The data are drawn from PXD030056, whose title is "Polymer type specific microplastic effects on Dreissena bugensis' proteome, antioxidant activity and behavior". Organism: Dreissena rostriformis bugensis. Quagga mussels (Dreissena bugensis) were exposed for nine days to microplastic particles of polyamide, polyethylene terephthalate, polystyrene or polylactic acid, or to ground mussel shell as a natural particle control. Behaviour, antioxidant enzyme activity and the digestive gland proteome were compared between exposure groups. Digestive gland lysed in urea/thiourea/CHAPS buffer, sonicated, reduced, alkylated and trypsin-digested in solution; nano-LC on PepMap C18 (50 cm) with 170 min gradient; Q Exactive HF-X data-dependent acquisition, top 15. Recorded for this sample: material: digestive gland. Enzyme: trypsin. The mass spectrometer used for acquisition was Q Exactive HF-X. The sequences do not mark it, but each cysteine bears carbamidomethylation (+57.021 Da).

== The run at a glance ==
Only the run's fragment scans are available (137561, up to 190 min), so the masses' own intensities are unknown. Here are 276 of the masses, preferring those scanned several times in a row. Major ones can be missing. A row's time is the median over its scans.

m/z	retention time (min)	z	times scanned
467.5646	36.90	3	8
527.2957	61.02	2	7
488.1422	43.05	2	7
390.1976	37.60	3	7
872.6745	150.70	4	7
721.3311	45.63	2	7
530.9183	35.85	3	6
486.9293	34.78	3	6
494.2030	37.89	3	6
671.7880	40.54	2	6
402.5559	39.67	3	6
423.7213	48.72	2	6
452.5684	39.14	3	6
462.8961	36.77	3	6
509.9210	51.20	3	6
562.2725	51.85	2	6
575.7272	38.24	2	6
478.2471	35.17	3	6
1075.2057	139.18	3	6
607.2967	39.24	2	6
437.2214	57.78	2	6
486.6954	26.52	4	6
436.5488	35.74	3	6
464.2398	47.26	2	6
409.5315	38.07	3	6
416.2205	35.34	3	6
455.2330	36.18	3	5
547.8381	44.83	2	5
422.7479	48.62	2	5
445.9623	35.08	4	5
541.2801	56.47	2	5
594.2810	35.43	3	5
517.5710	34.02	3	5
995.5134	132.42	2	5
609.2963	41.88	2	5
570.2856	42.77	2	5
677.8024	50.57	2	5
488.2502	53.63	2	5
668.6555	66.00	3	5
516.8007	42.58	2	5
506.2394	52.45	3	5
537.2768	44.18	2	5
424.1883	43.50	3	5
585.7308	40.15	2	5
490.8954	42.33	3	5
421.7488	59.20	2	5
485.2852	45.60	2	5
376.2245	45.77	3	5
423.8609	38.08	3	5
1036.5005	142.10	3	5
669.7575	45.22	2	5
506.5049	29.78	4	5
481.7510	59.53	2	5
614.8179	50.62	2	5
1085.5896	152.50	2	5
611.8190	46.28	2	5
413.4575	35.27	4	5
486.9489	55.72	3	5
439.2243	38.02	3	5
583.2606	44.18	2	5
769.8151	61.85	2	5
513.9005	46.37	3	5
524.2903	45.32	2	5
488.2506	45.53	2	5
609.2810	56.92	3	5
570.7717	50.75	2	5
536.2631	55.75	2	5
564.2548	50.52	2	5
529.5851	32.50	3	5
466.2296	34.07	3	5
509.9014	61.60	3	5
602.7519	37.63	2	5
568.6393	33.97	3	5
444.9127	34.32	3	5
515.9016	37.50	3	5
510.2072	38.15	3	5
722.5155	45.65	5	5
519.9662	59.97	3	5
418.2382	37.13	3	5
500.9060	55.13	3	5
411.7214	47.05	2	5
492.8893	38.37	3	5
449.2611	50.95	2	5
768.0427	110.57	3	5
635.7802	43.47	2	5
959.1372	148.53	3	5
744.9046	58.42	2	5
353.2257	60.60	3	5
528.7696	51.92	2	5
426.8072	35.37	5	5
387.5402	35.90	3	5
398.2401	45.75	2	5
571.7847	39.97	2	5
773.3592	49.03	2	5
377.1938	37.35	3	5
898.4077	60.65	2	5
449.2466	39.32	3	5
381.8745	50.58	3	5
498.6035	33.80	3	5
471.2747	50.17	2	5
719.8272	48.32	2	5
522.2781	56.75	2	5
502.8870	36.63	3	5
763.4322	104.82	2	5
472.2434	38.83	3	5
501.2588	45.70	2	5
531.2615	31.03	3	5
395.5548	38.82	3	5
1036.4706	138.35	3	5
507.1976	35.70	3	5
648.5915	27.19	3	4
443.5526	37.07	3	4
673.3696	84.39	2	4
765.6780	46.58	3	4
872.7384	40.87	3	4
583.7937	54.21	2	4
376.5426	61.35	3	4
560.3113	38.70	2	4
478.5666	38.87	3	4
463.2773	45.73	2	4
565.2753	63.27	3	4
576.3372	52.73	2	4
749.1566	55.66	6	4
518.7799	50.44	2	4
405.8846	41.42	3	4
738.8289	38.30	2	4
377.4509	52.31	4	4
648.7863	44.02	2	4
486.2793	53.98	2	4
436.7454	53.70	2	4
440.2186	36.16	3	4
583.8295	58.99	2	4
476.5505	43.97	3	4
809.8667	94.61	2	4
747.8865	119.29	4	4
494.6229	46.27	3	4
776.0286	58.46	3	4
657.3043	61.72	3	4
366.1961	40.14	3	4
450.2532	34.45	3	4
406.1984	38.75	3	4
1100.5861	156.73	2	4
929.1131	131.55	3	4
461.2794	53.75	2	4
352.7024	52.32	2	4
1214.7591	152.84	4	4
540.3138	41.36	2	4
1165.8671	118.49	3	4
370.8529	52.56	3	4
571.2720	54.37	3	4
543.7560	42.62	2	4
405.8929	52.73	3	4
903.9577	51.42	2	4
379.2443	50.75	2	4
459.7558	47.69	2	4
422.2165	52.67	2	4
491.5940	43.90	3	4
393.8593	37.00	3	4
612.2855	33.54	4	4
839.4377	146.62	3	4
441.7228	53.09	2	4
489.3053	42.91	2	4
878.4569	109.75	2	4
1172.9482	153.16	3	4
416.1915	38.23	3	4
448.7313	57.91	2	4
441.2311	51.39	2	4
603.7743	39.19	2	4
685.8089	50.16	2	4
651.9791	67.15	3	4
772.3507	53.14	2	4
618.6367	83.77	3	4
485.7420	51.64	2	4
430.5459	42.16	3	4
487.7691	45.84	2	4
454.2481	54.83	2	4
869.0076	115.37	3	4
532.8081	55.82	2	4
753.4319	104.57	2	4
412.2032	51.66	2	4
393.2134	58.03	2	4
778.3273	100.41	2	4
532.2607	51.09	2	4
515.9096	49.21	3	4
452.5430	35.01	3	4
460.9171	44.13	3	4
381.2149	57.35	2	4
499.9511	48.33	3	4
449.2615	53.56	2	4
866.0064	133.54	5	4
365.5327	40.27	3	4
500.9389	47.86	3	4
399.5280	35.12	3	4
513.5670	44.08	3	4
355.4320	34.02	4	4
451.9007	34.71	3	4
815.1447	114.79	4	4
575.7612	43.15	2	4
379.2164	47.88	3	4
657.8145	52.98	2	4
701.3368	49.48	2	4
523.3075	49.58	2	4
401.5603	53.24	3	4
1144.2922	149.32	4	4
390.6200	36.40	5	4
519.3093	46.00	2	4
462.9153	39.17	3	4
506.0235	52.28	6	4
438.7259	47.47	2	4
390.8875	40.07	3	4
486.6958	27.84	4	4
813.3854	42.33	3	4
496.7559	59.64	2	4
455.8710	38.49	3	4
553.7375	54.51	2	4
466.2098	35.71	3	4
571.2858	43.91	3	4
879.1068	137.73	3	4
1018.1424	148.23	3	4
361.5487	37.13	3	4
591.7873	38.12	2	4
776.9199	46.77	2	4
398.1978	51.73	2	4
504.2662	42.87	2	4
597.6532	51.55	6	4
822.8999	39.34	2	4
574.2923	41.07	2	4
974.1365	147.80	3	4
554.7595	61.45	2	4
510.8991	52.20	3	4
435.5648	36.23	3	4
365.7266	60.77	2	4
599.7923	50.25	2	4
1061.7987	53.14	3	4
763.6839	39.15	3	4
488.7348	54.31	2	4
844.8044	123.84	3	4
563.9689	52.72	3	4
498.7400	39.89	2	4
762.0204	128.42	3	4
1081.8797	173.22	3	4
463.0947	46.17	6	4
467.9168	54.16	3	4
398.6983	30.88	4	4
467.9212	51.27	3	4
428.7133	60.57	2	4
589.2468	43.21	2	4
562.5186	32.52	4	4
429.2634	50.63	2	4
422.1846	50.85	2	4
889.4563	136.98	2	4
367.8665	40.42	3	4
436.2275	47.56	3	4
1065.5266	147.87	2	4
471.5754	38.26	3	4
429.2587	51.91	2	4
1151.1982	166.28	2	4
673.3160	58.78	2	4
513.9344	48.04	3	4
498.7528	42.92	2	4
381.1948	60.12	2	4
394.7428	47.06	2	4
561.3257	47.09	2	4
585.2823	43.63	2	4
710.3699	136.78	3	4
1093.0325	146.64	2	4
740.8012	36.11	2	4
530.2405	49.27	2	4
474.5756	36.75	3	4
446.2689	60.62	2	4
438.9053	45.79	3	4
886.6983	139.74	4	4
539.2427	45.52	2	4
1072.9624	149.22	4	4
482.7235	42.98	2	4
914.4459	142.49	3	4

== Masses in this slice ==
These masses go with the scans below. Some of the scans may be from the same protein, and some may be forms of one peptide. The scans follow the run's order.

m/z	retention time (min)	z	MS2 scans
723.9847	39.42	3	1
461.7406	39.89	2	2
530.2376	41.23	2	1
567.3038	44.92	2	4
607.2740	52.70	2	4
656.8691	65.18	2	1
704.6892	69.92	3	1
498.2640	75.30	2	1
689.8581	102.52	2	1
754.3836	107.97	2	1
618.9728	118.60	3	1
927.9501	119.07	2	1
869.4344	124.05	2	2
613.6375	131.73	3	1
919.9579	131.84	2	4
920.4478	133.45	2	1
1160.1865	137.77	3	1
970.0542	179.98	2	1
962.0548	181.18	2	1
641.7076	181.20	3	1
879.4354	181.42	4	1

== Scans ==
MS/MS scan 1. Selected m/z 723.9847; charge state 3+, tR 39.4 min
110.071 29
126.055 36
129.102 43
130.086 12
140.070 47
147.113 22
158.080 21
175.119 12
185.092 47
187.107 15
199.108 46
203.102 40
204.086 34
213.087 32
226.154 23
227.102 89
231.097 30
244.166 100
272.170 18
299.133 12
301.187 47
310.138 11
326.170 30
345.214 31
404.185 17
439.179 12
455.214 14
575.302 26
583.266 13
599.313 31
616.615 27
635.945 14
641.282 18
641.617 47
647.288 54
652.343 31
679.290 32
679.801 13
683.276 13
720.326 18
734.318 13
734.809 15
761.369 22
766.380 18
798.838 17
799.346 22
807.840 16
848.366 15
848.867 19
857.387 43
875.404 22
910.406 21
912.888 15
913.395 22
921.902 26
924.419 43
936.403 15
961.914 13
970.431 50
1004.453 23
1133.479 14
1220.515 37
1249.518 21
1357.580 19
Likeliest peptide: ETPEVEQHSEENGETETPK
Confidence: 99%
Alternatives: n/a
Peak labels:
mz,ion
110.07,H immonium
129.10,y1-H2O
130.09,y1-NH3
147.11,y1
199.11,int TP
203.10,a2
213.09,b2-H2O
226.15,y2-H2O
227.10,int PE
231.10,b2
244.17,y2
310.14,b3-H2O
326.17,int PEV
345.21,y3
439.18,b4-H2O
455.21,int PEVE
575.30,y5
647.29,y17³⁺
679.29,y12²⁺
720.33,int PEVEQH
734.32,y13-H2O²⁺
734.81,y13-NH3²⁺
761.37,y7
798.84,y14-H2O²⁺
799.35,y14-NH3²⁺
807.84,y14²⁺
848.37,y15-H2O²⁺
848.87,b15²⁺
857.39,y15²⁺
875.40,y8
912.89,y16-H2O²⁺
913.40,y16-NH3²⁺
921.90,y16²⁺
961.91,y17-NH3²⁺
970.43,y17²⁺
1004.45,y9
1133.48,y10
1220.52,y11
1357.58,y12

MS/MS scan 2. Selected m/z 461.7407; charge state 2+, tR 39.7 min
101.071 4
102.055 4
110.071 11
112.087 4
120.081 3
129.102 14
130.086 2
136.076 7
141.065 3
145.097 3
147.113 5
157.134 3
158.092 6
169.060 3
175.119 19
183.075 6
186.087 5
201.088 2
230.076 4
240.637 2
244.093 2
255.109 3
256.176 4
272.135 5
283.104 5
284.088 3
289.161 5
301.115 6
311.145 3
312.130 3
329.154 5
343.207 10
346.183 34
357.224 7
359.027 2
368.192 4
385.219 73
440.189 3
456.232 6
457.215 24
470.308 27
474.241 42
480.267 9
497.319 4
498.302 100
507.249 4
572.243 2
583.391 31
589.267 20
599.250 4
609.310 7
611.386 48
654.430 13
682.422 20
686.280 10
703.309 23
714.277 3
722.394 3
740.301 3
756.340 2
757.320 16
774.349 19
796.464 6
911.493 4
Likeliest peptide: [+42.0106]-SALEHPAR
Confidence: 90%
Alternatives: n/a
Peak labels:
mz,ion
102.06,a1
110.07,H immonium
112.09,R-NH3 immonium
158.09,y1-NH3
175.12,y1
183.08,b2-H2O
201.09,b2
240.64,y4²⁺
343.21,y3
480.27,y4
609.31,y5
722.39,y6
Probable second peptide in the scan: RVEIIANDQGNR/3 at m/z 462.25, with b2 256.18, y2 289.16, y3 346.18, b3 385.22, y4 474.24, b4 498.30, y5 589.27, b5 611.39, b6 682.42, y6 703.31, y7 774.35, b7 796.46, b8 911.49

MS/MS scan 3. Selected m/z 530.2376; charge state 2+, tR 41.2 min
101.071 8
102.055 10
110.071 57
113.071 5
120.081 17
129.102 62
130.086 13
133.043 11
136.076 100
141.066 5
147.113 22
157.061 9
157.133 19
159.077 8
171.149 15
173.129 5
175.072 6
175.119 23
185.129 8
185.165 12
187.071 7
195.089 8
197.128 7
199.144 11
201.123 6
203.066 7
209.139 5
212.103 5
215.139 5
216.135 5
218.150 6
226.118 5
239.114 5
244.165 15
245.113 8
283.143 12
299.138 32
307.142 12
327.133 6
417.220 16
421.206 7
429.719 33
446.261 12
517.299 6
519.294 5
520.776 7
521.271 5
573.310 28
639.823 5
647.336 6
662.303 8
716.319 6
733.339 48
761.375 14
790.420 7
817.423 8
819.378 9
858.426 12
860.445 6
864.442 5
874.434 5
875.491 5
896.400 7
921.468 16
Likeliest peptide: YYCGVGANR
Confidence: 99%
Alternatives: n/a
Peak labels:
mz,ion
133.04,C(cam) immonium
136.08,Y immonium
175.12,y1
299.14,a2
327.13,b2
417.22,y4
573.31,y6
716.32,y7-NH3
733.34,y7
896.40,y8

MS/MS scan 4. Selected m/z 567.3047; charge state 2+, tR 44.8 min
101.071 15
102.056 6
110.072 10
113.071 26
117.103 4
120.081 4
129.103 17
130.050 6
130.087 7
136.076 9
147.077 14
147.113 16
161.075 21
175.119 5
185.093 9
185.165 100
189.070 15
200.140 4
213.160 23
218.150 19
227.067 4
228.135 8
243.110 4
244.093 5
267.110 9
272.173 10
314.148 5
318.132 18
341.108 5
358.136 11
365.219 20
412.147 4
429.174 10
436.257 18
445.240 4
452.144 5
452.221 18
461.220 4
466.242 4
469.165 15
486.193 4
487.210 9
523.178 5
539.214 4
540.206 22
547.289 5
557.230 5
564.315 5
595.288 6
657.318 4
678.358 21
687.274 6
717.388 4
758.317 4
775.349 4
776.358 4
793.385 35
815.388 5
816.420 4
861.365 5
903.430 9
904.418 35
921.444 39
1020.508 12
Likeliest peptide: IVQDNQAFAK
Confidence: 90%
Alternatives: n/a
Peak labels:
mz,ion
101.07,Q immonium
120.08,F immonium
129.10,y1-H2O
130.09,y1-NH3
147.11,y1
185.17,a2
200.14,y2-H2O
213.16,b2
218.15,y2
228.14,int VQ
243.11,int NQ
244.09,int QD
314.15,int NQA
358.14,int QDN
365.22,y3
429.17,int DNQA
436.26,y4
452.22,y8-H2O²⁺
486.19,int QDNQ
547.29,y5-NH3
564.32,y5
678.36,y6
776.36,y7-NH3
793.39,y7
903.43,y8-H2O
904.42,y8-NH3
921.44,y8
1020.51,y9

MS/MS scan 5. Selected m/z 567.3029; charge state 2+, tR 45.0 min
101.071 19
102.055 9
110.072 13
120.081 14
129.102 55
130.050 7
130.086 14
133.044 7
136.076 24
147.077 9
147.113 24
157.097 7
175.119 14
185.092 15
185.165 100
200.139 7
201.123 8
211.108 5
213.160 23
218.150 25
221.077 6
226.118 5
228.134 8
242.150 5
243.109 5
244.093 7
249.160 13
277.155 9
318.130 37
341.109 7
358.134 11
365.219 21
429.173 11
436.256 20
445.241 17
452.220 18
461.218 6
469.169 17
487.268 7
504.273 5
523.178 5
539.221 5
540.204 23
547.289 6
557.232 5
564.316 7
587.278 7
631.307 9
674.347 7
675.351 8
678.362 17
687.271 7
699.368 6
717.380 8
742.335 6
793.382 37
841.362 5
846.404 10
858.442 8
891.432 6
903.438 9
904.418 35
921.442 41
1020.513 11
Same precursor as scan 4 and at about the same time. The peaks in common include that scan's y2, y3, y4, y5, y6, y7, y8 and y9.
Likeliest peptide: IVQDNQAFAK
Confidence: 99%
Alternatives: n/a
Peak labels:
mz,ion
101.07,Q immonium
120.08,F immonium
129.10,y1-H2O
130.09,y1-NH3
147.11,y1
185.17,a2
200.14,y2-H2O
201.12,y2-NH3
213.16,b2
218.15,y2
228.13,int VQ
243.11,int NQ
244.09,int QD
358.13,int QDN
365.22,y3
429.17,int DNQA
436.26,y4
452.22,y8-H2O²⁺
461.22,int NQAF
547.29,y5-NH3
564.32,y5
678.36,y6
793.38,y7
903.44,y8-H2O
904.42,y8-NH3
921.44,y8
1020.51,y9

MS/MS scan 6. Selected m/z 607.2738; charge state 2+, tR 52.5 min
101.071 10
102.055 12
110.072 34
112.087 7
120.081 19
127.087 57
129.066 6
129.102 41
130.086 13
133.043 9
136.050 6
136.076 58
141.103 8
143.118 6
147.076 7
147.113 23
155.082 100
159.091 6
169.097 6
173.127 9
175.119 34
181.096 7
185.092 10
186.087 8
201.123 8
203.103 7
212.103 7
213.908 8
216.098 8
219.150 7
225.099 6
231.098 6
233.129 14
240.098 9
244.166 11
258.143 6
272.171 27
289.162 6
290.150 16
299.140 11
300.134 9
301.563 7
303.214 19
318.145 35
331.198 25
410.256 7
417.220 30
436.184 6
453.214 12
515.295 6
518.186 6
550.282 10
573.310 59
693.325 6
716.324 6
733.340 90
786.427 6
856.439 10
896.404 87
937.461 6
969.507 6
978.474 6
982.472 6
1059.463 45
Against scan 3, the neutral mass is about 154.07 Da heavier. The peaks in common include that scan's y1, y4, y6, y7 and y8.
Likeliest peptide: GPYYCGVGANR
Confidence: 99%
Alternatives: n/a
Peak labels:
mz,ion
101.07,int GA-CO
112.09,R-NH3 immonium
127.09,a2
129.07,int GA
133.04,C(cam) immonium
136.08,Y immonium
155.08,b2
175.12,y1
186.09,int AN
289.16,y2
290.15,a3
300.13,b3-H2O
318.15,b3
417.22,y4
573.31,y6
733.34,y7
896.40,y8
1059.46,y9

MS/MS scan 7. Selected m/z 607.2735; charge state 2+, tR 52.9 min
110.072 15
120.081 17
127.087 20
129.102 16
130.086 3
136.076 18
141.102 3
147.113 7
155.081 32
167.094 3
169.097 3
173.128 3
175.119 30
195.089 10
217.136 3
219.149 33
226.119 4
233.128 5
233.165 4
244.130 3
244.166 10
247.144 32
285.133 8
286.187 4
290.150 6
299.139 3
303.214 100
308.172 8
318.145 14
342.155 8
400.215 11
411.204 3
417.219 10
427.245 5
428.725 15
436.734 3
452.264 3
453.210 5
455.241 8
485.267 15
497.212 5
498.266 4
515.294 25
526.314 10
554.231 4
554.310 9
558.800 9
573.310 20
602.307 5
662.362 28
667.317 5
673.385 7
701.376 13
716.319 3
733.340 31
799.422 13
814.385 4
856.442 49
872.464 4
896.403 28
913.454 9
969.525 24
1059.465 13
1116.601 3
The same precursor as scan 6 and at about the same time. The peaks in common include that scan's b2, b3, y1, y4, y6, y7, y8 and y9.
Likeliest peptide: GPYYCGVGANR
Confidence: 99%
Alternatives: n/a
Peak labels:
mz,ion
127.09,a2
136.08,Y immonium
155.08,b2
175.12,y1
290.15,a3
318.15,b3
417.22,y4
573.31,y6
716.32,y7-NH3
733.34,y7
896.40,y8
1059.47,y9

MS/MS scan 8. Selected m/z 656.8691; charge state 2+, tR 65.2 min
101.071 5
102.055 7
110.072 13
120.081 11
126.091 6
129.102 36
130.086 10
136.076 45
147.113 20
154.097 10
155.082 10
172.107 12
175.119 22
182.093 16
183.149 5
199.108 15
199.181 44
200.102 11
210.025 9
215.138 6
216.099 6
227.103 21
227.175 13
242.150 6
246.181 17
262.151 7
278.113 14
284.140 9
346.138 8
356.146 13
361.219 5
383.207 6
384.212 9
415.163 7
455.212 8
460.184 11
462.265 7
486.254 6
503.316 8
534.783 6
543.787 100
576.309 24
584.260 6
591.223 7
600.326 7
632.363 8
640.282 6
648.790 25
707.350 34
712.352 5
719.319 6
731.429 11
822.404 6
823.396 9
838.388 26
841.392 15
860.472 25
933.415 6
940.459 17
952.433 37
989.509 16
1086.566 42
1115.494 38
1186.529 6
Likeliest peptide: ILPEEVEKEVK
Confidence: 99%
Alternatives: n/a
Peak labels:
mz,ion
102.06,E immonium
129.10,y1-H2O
130.09,y1-NH3
147.11,y1
199.18,a2
227.18,b2
246.18,y2
356.15,int PEE
455.21,int PEEV
486.25,y8-H2O²⁺
503.32,y4
534.78,y9-H2O²⁺
543.79,y9²⁺
584.26,int PEEVE
600.33,y10²⁺
632.36,y5
712.35,int PEEVEK
731.43,y6
860.47,y7
989.51,y8
1086.57,y9

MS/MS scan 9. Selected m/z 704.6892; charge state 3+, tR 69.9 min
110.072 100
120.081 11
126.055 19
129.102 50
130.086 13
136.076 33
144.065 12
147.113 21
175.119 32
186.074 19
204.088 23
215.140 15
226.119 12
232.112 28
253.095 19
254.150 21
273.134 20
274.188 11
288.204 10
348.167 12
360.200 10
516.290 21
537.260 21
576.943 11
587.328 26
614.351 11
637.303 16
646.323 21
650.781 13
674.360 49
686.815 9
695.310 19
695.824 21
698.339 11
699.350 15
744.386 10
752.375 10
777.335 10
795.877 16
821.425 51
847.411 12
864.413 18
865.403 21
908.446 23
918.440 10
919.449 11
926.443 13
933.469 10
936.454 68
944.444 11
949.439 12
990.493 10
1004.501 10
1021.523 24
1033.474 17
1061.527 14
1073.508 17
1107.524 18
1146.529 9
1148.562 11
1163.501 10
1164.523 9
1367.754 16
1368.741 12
Likeliest peptide: LTGLHETSSIHDFSAGVANR
Confidence: 99%
Alternatives: n/a
Peak labels:
mz,ion
110.07,H immonium
120.08,F immonium
175.12,y1
215.14,b2
253.10,int HD
254.15,b3-H2O
360.20,y3
516.29,y5
537.26,y10²⁺
587.33,y6
637.30,b12-H2O²⁺
646.32,b12²⁺
674.36,y7
795.88,y15²⁺
821.43,y8
864.41,y16²⁺
908.45,b9-H2O
918.44,y9-H2O
919.45,y9-H2O iso1
926.44,b9
936.45,y9
1021.52,b10-H2O
1073.51,y10

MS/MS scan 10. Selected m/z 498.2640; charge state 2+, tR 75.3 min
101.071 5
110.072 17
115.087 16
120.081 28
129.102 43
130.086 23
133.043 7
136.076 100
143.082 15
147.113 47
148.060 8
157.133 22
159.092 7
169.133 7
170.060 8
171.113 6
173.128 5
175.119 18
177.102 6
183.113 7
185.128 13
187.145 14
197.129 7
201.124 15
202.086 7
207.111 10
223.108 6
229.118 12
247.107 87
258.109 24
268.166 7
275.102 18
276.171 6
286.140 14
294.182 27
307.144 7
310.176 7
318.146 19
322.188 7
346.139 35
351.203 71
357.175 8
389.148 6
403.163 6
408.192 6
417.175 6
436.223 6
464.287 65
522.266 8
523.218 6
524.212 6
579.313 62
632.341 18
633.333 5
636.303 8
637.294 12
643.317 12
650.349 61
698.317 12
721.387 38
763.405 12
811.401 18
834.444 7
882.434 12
Likeliest peptide: LALCEVYK
Confidence: 99%
Alternatives: n/a
Peak labels:
mz,ion
129.10,y1-H2O
130.09,y1-NH3
133.04,C(cam) immonium
136.08,Y immonium
147.11,y1
157.13,a2
185.13,b2
310.18,y2
389.15,int CEV
403.16,int LCE
698.32,y5
811.40,y6
882.43,y7

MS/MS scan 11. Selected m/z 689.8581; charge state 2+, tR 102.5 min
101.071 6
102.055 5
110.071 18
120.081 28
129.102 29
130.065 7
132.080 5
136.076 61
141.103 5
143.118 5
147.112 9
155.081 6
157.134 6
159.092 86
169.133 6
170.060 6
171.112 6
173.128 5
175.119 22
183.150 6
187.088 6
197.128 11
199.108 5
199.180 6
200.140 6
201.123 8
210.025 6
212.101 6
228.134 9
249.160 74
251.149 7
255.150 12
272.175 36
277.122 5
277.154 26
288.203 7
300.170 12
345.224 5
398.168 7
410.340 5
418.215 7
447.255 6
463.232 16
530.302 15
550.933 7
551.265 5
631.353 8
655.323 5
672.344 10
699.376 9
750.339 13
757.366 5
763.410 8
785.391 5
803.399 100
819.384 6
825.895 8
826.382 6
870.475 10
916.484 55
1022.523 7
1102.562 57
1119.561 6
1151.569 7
Likeliest peptide: YIWIDGTGQGIR
Confidence: 99%
Alternatives: n/a
Peak labels:
mz,ion
101.07,Q immonium
136.08,Y immonium
143.12,int GI-CO
159.09,W immonium
171.11,int GI
175.12,y1
249.16,a2
272.18,int IW-CO
277.15,b2
288.20,y2
300.17,int IW
345.22,y3
463.23,b3
530.30,y5
631.35,y6
785.39,y8-H2O
803.40,y8
916.48,y9
1102.56,y10

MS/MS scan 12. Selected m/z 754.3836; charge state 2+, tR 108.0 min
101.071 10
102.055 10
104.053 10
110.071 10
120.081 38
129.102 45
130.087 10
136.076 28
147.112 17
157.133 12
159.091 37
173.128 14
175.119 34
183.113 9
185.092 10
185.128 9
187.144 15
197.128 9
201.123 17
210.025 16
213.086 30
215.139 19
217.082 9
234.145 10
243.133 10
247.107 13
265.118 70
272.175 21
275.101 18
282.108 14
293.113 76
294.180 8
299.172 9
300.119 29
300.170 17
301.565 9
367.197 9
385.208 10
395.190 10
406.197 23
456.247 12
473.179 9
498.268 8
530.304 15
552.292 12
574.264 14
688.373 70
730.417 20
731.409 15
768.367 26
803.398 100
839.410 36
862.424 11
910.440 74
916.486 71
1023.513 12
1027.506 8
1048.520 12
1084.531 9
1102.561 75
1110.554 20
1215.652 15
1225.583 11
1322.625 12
Compared with scan 11, this peptide measures about 129.05 Da heavier. Recurring here: scan 11's y1, y5, y8, y9 and y10. Shifted by that mass: scan 11's b2 to 406.20 (b3 here).
Likeliest peptide: EYIWIDGTGQGIR
Confidence: 99%
Alternatives: n/a
Peak labels:
mz,ion
101.07,Q immonium
102.06,a1
136.08,Y immonium
159.09,W immonium
175.12,y1
265.12,a2
272.18,int IW-CO
275.10,b2-H2O
293.11,b2
299.17,int QGI
300.17,int IW
406.20,b3
530.30,y5
574.26,b4-H2O
688.37,y7
803.40,y8
916.49,y9
1102.56,y10
1215.65,y11

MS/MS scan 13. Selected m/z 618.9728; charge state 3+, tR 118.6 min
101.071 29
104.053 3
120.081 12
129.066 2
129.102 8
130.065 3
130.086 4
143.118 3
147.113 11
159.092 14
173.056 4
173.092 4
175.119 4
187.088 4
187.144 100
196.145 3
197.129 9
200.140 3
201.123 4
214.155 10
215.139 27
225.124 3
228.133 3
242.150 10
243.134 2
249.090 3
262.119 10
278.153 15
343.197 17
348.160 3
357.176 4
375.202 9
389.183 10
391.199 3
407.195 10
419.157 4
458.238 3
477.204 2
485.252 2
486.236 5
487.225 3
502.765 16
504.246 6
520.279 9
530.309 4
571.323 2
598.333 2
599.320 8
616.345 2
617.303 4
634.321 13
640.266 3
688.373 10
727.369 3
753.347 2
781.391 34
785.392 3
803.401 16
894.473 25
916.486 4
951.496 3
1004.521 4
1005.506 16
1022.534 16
Relative to scan 12, the neutral mass is about 347.14 Da heavier. The peaks in common include that scan's y1, y5, y7, y8 and y9. Shifted by that mass: that scan's b2 to 640.27 (b5 here), b3 to 753.35 (b6 here).
Likeliest peptide: TM[+15.9949]VEYIWIDGTGQGIR
Confidence: 90%
Alternatives: n/a
Peak labels:
mz,ion
101.07,Q immonium
104.05,M immonium
159.09,W immonium
175.12,y1
249.09,b2
348.16,b3
477.20,b4
530.31,y5
599.32,y11-H2O²⁺
640.27,b5
688.37,y7
753.35,b6
785.39,y8-H2O
803.40,y8
916.49,y9

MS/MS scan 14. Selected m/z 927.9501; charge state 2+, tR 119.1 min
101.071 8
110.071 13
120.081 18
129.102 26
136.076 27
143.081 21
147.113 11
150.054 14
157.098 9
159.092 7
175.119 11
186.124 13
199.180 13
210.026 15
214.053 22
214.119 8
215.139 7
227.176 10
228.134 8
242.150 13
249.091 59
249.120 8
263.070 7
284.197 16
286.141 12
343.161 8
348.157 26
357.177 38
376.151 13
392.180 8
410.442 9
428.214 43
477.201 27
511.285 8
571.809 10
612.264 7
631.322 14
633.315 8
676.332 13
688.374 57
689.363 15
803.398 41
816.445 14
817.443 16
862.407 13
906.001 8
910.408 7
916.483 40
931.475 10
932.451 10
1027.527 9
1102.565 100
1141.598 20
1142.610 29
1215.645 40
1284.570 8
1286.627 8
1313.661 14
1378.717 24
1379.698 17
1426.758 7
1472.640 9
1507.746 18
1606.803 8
Same neutral mass as scan 13, in a different charge state and at about the same time. Recurring here: that scan's b2, b3, b4, y1, y7, y8 and y9.
Likeliest peptide: TM[+15.9949]VEYIWIDGTGQGIR
Confidence: 90%
Alternatives: n/a
Peak labels:
mz,ion
101.07,Q immonium
136.08,Y immonium
159.09,W immonium
175.12,y1
249.09,b2
286.14,int IDG
348.16,b3
376.15,int M[+15.9949]VE
392.18,int VEY
477.20,b4
688.37,y7
803.40,y8
916.48,y9
1102.57,y10
1215.65,y11
1378.72,y12
1507.75,y13
1606.80,y14

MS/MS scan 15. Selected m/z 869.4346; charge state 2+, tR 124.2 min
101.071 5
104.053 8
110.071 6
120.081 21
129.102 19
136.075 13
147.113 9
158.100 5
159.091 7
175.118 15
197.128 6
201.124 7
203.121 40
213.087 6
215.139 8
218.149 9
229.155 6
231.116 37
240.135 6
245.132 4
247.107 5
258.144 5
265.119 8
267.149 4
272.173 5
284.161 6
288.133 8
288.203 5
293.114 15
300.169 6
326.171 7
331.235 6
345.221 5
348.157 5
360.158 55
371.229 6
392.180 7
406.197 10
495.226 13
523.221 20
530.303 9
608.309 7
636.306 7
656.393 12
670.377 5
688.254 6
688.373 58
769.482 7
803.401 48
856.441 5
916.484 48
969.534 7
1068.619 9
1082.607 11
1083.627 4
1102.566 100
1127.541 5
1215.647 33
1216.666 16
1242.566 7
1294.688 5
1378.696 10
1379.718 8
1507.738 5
Compared with scan 12, this peptide measures about 230.10 Da heavier. Recurring here: that scan's y1, y5, y7, y8, y9, y10 and y11. Moved by the same mass: that scan's b2 to 523.22 (b4 here), b3 to 636.31 (b5 here).
Likeliest peptide: MVEYIWIDGTGQGIR
Confidence: 99%
Alternatives: n/a
Peak labels:
mz,ion
101.07,Q immonium
104.05,M immonium
136.08,Y immonium
159.09,W immonium
175.12,y1
203.12,a2
231.12,b2
265.12,int EY-CO
288.20,y2
293.11,int EY
300.17,int IW
345.22,y3
360.16,b3
392.18,int VEY
406.20,int EYI
495.23,a4
523.22,b4
530.30,y5
608.31,a5
636.31,b5
688.37,y7
803.40,y8
916.48,y9
1102.57,y10
1215.65,y11
1507.74,y13

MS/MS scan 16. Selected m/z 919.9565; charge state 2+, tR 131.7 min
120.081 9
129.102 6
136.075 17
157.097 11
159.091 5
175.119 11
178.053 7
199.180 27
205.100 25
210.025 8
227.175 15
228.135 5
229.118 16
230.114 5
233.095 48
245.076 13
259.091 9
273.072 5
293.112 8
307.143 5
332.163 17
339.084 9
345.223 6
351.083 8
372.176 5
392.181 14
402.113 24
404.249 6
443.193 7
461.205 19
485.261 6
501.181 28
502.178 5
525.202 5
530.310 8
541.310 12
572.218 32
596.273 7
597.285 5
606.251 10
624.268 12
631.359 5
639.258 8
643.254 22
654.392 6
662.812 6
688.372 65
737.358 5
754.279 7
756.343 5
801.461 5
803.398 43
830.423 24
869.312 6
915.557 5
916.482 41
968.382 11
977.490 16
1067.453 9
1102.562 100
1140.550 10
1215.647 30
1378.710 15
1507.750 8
Relative to scan 14, the neutral mass is about 15.99 Da lighter. Recurring here: that scan's y1, y7, y8, y9, y10, y11, y12 and y13. Moved by the same mass: that scan's b3 to 332.16, b4 to 461.21.
Likeliest peptide: TMVEYIWIDGTGQGIR
Confidence: 99%
Alternatives: n/a
Peak labels:
mz,ion
136.08,Y immonium
159.09,W immonium
175.12,y1
205.10,a2
229.12,int VE
233.10,b2
293.11,int EY
332.16,b3
345.22,y3
392.18,int VEY
443.19,b4-H2O
461.21,b4
596.27,a5
624.27,b5
688.37,y7
737.36,b6
803.40,y8
916.48,y9
1102.56,y10
1215.65,y11
1378.71,y12
1507.75,y13

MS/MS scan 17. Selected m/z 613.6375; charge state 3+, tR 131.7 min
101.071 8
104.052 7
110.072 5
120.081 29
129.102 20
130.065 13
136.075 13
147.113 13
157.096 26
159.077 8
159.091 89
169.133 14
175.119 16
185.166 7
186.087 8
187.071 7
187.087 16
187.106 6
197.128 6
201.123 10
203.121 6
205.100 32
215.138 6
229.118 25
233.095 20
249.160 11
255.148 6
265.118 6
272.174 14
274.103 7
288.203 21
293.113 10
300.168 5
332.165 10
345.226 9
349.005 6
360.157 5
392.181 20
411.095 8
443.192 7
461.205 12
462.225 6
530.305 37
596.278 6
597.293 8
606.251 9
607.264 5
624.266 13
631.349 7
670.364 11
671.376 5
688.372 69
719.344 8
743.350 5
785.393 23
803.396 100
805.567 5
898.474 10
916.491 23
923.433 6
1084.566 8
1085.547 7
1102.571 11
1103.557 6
The same neutral mass as scan 16, at another charge and at about the same time. The peaks in common include that scan's b4, b5, y1, y3, y7, y8, y9 and y10.
Likeliest peptide: TMVEYIWIDGTGQGIR
Confidence: 90%
Alternatives: n/a
Peak labels:
mz,ion
101.07,Q immonium
104.05,M immonium
136.08,Y immonium
159.08,int GT
159.09,W immonium
175.12,y1
186.09,int GQ
201.12,int VE-CO
205.10,a2
229.12,int VE
233.10,b2
265.12,int EY-CO
272.17,int IW-CO
274.10,int DGT
288.20,y2
293.11,int EY
300.17,int IW
332.17,b3
345.23,y3
360.16,int MVE
392.18,int VEY
443.19,b4-H2O
461.21,b4
530.31,y5
596.28,a5
606.25,b5-H2O
624.27,b5
631.35,y6
670.36,y7-H2O
688.37,y7
719.34,b6-H2O
785.39,y8-H2O
803.40,y8
898.47,y9-H2O
916.49,y9
923.43,b7
1084.57,y10-H2O
1085.55,y10-NH3
1102.57,y10

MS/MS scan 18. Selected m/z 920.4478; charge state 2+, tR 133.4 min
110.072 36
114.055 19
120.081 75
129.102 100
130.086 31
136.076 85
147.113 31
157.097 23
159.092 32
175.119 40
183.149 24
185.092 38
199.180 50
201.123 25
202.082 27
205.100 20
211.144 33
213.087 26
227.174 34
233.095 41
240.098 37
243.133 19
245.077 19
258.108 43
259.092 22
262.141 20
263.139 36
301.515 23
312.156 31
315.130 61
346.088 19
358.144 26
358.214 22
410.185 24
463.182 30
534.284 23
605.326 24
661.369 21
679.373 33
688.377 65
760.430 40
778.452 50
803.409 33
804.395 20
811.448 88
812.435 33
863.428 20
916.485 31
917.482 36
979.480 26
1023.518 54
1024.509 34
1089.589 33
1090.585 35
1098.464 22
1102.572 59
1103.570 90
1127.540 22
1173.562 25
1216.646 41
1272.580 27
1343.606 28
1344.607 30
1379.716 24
Likeliest peptide: not identified

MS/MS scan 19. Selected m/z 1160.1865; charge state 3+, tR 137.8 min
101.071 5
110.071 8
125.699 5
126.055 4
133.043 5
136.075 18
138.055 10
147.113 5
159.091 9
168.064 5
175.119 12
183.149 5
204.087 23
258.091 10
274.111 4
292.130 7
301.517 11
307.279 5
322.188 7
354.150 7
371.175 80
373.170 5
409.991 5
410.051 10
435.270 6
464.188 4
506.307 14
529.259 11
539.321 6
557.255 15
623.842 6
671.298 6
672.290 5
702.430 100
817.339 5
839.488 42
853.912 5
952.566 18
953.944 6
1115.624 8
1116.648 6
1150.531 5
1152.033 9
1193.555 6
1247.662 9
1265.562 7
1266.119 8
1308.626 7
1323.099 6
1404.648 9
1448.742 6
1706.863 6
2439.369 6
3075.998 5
Likeliest peptide: CPIWNYDGSSTYQAEGSNSDMYLHPVALFR
Confidence: 99%
Alternatives: n/a
Peak labels:
mz,ion
101.07,Q immonium
110.07,H immonium
133.04,a1
136.08,Y immonium
159.09,W immonium
175.12,y1
258.09,b2
292.13,int YQ
322.19,y2
371.18,b3
435.27,y3
506.31,y4
529.26,a4
557.26,b4
623.84,y10²⁺
671.30,b5
702.43,y6
817.34,b6-NH3
839.49,y7
853.91,y15²⁺
952.57,y8
953.94,y17²⁺
1115.62,y9
1193.56,y21²⁺
1323.10,y24²⁺
1404.65,y25²⁺
1448.74,y12

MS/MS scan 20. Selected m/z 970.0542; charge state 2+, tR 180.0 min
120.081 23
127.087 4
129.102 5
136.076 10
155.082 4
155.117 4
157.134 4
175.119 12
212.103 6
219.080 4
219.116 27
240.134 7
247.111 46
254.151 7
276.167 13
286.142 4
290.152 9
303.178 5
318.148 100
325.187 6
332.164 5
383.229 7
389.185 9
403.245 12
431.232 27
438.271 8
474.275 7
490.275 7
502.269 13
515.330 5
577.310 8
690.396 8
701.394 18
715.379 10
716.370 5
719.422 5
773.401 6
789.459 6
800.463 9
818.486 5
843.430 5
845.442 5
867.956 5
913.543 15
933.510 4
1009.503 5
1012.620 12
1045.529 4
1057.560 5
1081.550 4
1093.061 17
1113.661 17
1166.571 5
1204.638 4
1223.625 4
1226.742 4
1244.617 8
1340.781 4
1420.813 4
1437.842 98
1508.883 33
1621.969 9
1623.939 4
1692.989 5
Likeliest peptide: M[+15.9949]VAIAPNLTVLVGELVGAR
Confidence: 99%
Alternatives: n/a
Peak labels:
mz,ion
175.12,y1
212.10,int PN
219.12,a2
247.11,b2
254.15,b3-CH4SO
286.14,int VGE
290.15,a3
303.18,y3
318.15,b3
325.19,int PNL
431.23,b4
438.27,b5-CH4SO
474.28,a5
502.27,b5
515.33,y5
701.39,y7
719.42,y14²⁺
800.46,y8
913.54,y9
1012.62,y10
1113.66,y11
1226.74,y12
1340.78,y13
1420.81,y14-NH3
1437.84,y14
1508.88,y15
1621.97,y16
1692.99,y17

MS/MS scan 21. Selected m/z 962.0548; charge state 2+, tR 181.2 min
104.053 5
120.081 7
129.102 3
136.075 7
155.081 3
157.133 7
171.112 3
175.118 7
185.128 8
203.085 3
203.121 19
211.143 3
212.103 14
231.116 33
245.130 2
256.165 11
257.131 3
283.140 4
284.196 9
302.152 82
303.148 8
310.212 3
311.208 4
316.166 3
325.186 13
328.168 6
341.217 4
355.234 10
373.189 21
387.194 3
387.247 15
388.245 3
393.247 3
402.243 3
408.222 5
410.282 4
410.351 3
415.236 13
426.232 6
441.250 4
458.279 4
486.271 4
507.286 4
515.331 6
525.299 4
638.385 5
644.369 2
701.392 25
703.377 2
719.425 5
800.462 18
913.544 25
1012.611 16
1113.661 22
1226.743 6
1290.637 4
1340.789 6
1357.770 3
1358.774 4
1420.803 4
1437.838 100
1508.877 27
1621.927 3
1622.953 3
Compared with scan 20, this peptide measures about 16.00 Da lighter. Shared peaks include scan 20's y9, y10, y11, y12, y13, y14, y14²⁺ and y15. Moved by the same mass: that scan's b2 to 231.12, b3 to 302.15, b4 to 415.24, b5 to 486.27.
Likeliest peptide: MVAIAPNLTVLVGELVGAR
Confidence: 99%
Alternatives: n/a
Peak labels:
mz,ion
104.05,M immonium
157.13,int AI-CO
171.11,int VA
175.12,y1
185.13,int AI
203.12,a2
212.10,int PN
231.12,b2
256.17,int AIA
283.14,int APN
284.20,int VAI
302.15,b3
325.19,int PNL
341.22,int LVGA
355.23,int VAIA
402.24,y4
415.24,b4
426.23,int PNLT
458.28,a5
486.27,b5
515.33,y5
525.30,int PNLTV
638.39,int PNLTVL
644.37,y6
701.39,y7
719.43,y14²⁺
800.46,y8
913.54,y9
1012.61,y10
1113.66,y11
1226.74,y12
1340.79,y13
1420.80,y14-NH3
1437.84,y14
1508.88,y15

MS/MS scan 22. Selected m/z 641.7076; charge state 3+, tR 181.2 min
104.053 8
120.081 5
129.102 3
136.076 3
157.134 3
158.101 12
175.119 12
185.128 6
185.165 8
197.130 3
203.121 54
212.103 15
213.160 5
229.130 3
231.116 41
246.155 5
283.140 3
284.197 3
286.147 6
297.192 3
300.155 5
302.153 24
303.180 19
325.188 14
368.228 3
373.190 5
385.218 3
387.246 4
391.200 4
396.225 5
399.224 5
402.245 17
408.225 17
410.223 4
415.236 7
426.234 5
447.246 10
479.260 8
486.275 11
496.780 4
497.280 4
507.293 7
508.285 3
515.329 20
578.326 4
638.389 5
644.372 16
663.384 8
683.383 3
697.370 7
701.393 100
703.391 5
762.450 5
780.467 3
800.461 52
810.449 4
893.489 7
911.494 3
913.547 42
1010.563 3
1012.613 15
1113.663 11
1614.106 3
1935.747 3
Same neutral mass as scan 21, in a different charge state and at about the same time. Shared peaks include scan 21's y4, y5, y6, y7, y8, y9, y10 and y11.
Likeliest peptide: MVAIAPNLTVLVGELVGAR
Confidence: 99%
Alternatives: n/a
Peak labels:
mz,ion
104.05,M immonium
157.13,int AI-CO
175.12,y1
185.13,int AI
185.17,int VL-CO
203.12,a2
212.10,int PN
213.16,int VL
229.13,y2-NH3
231.12,b2
246.16,y2
283.14,int APN
284.20,int VAI
286.15,y3-NH3
300.16,int GEL
302.15,b3
303.18,y3
325.19,int PNL
385.22,y4-NH3
396.23,int IAPN
399.22,int LVGE
402.25,y4
415.24,b4
426.23,int PNLT
486.28,b5
515.33,y5
638.39,int PNLTVL
644.37,y6
683.38,y7-H2O
697.37,b7
701.39,y7
800.46,y8
810.45,b8
893.49,b9-H2O
911.49,b9
913.55,y9
1010.56,b10
1012.61,y10
1113.66,y11

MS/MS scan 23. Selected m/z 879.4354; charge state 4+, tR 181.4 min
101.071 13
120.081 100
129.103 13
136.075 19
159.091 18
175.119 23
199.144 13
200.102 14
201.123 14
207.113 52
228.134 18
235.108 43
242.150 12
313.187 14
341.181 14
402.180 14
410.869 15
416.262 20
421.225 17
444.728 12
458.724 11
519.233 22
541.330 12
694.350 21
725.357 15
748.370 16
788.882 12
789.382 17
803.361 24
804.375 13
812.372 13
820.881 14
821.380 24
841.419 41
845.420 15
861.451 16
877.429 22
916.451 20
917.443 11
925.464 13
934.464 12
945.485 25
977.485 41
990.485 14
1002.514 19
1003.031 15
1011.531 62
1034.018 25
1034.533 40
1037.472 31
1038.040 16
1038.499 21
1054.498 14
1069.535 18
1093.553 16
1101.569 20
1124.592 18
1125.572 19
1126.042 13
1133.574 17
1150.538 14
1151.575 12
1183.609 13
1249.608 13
Likeliest peptide: FSPDKVDTM[+15.9949]IVQAISLLDDLDKELNNYVM[+15.9949]R
Confidence: 90%
Alternatives: n/a
Peak labels:
mz,ion
101.07,Q immonium
120.08,F immonium
136.08,Y immonium
175.12,y1
200.10,int QA
201.12,int IS
207.11,a2
228.13,int VQ
235.11,b2
313.19,int QAI
341.18,int PDK
421.23,y3
519.23,b9²⁺
748.37,y6-CH4SO
788.88,y13-CH4SO²⁺
789.38,b7
812.37,y6
820.88,y13²⁺
821.38,y13²⁺ iso1
845.42,y14-CH4SO²⁺
877.43,y14²⁺
925.46,y7
945.49,y16-CH4SO²⁺
977.49,y16²⁺
1034.02,y17²⁺
1037.47,b9
1054.50,y8
1069.54,y18²⁺
1101.57,y19-CH4SO²⁺
1133.57,y19²⁺
1150.54,b10
1249.61,b11

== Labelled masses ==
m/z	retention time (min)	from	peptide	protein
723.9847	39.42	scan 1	ETPEVEQHSEENGETETPK	Nucleolar protein 58 (A0A9D4DPC5)
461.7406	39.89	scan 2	[+42.0106]-SALEHPAR	Glutamine synthetase (A0A9D4J6N6)
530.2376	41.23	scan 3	YYCGVGANR	a variant or close relative of Glutamine synthetase (A0A9D4J6N6)
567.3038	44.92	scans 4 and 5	IVQDNQAFAK	Nucleolar protein 58 (A0A9D4DPC5)
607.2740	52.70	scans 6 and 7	GPYYCGVGANR	a variant or close relative of Glutamine synthetase (A0A9D4J6N6)
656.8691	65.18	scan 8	ILPEEVEKEVK	Nucleolar protein 58 (A0A9D4DPC5)
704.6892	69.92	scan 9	LTGLHETSSIHDFSAGVANR	a variant or close relative of Glutamine synthetase (A0A9D4J6N6)
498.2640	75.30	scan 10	LALCEVYK	a variant or close relative of Glutamine synthetase (A0A9D4J6N6)
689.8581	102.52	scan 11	YIWIDGTGQGIR	Glutamine synthetase (A0A9D4J6N6)
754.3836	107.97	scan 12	EYIWIDGTGQGIR	Glutamine synthetase (A0A9D4J6N6)
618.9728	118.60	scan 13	TM[+15.9949]VEYIWIDGTGQGIR	Glutamine synthetase (A0A9D4J6N6)
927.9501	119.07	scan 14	TM[+15.9949]VEYIWIDGTGQGIR	Glutamine synthetase (A0A9D4J6N6)
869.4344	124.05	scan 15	MVEYIWIDGTGQGIR	Glutamine synthetase (A0A9D4J6N6)
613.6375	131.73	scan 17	TMVEYIWIDGTGQGIR	Glutamine synthetase (A0A9D4J6N6)
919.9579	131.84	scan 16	TMVEYIWIDGTGQGIR	Glutamine synthetase (A0A9D4J6N6)
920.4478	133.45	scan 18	unlabelled	-
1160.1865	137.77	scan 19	CPIWNYDGSSTYQAEGSNSDMYLHPVALFR	Glutamine synthetase (A0A9D4J6N6)
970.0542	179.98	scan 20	M[+15.9949]VAIAPNLTVLVGELVGAR	Nucleolar protein 58 (A0A9D4DPC5)
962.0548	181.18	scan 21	MVAIAPNLTVLVGELVGAR	Nucleolar protein 58 (A0A9D4DPC5)
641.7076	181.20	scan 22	MVAIAPNLTVLVGELVGAR	Nucleolar protein 58 (A0A9D4DPC5)
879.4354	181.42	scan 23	FSPDKVDTM[+15.9949]IVQAISLLDDLDKELNNYVM[+15.9949]R	Nucleolar protein 58 (A0A9D4DPC5)

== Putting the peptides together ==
- Scans 1, 4, 5, 8, 20, 21, 22 and 23: 5 peptides of Nucleolar protein 58 (DPMN_188013, A0A9D4DPC5, Dreissena polymorpha). These scans cover residues 153-182, 197-206, 225-235, 279-297 and 460-478 of its 526 residues.
- Scans 2, 3, 6, 7, 9, 10, 11, 12, 13, 14, 15, 16, 17 and 19: 10 peptides of Glutamine synthetase (DPMN_150788, A0A9D4J6N6, Dreissena polymorpha) or of its close relatives.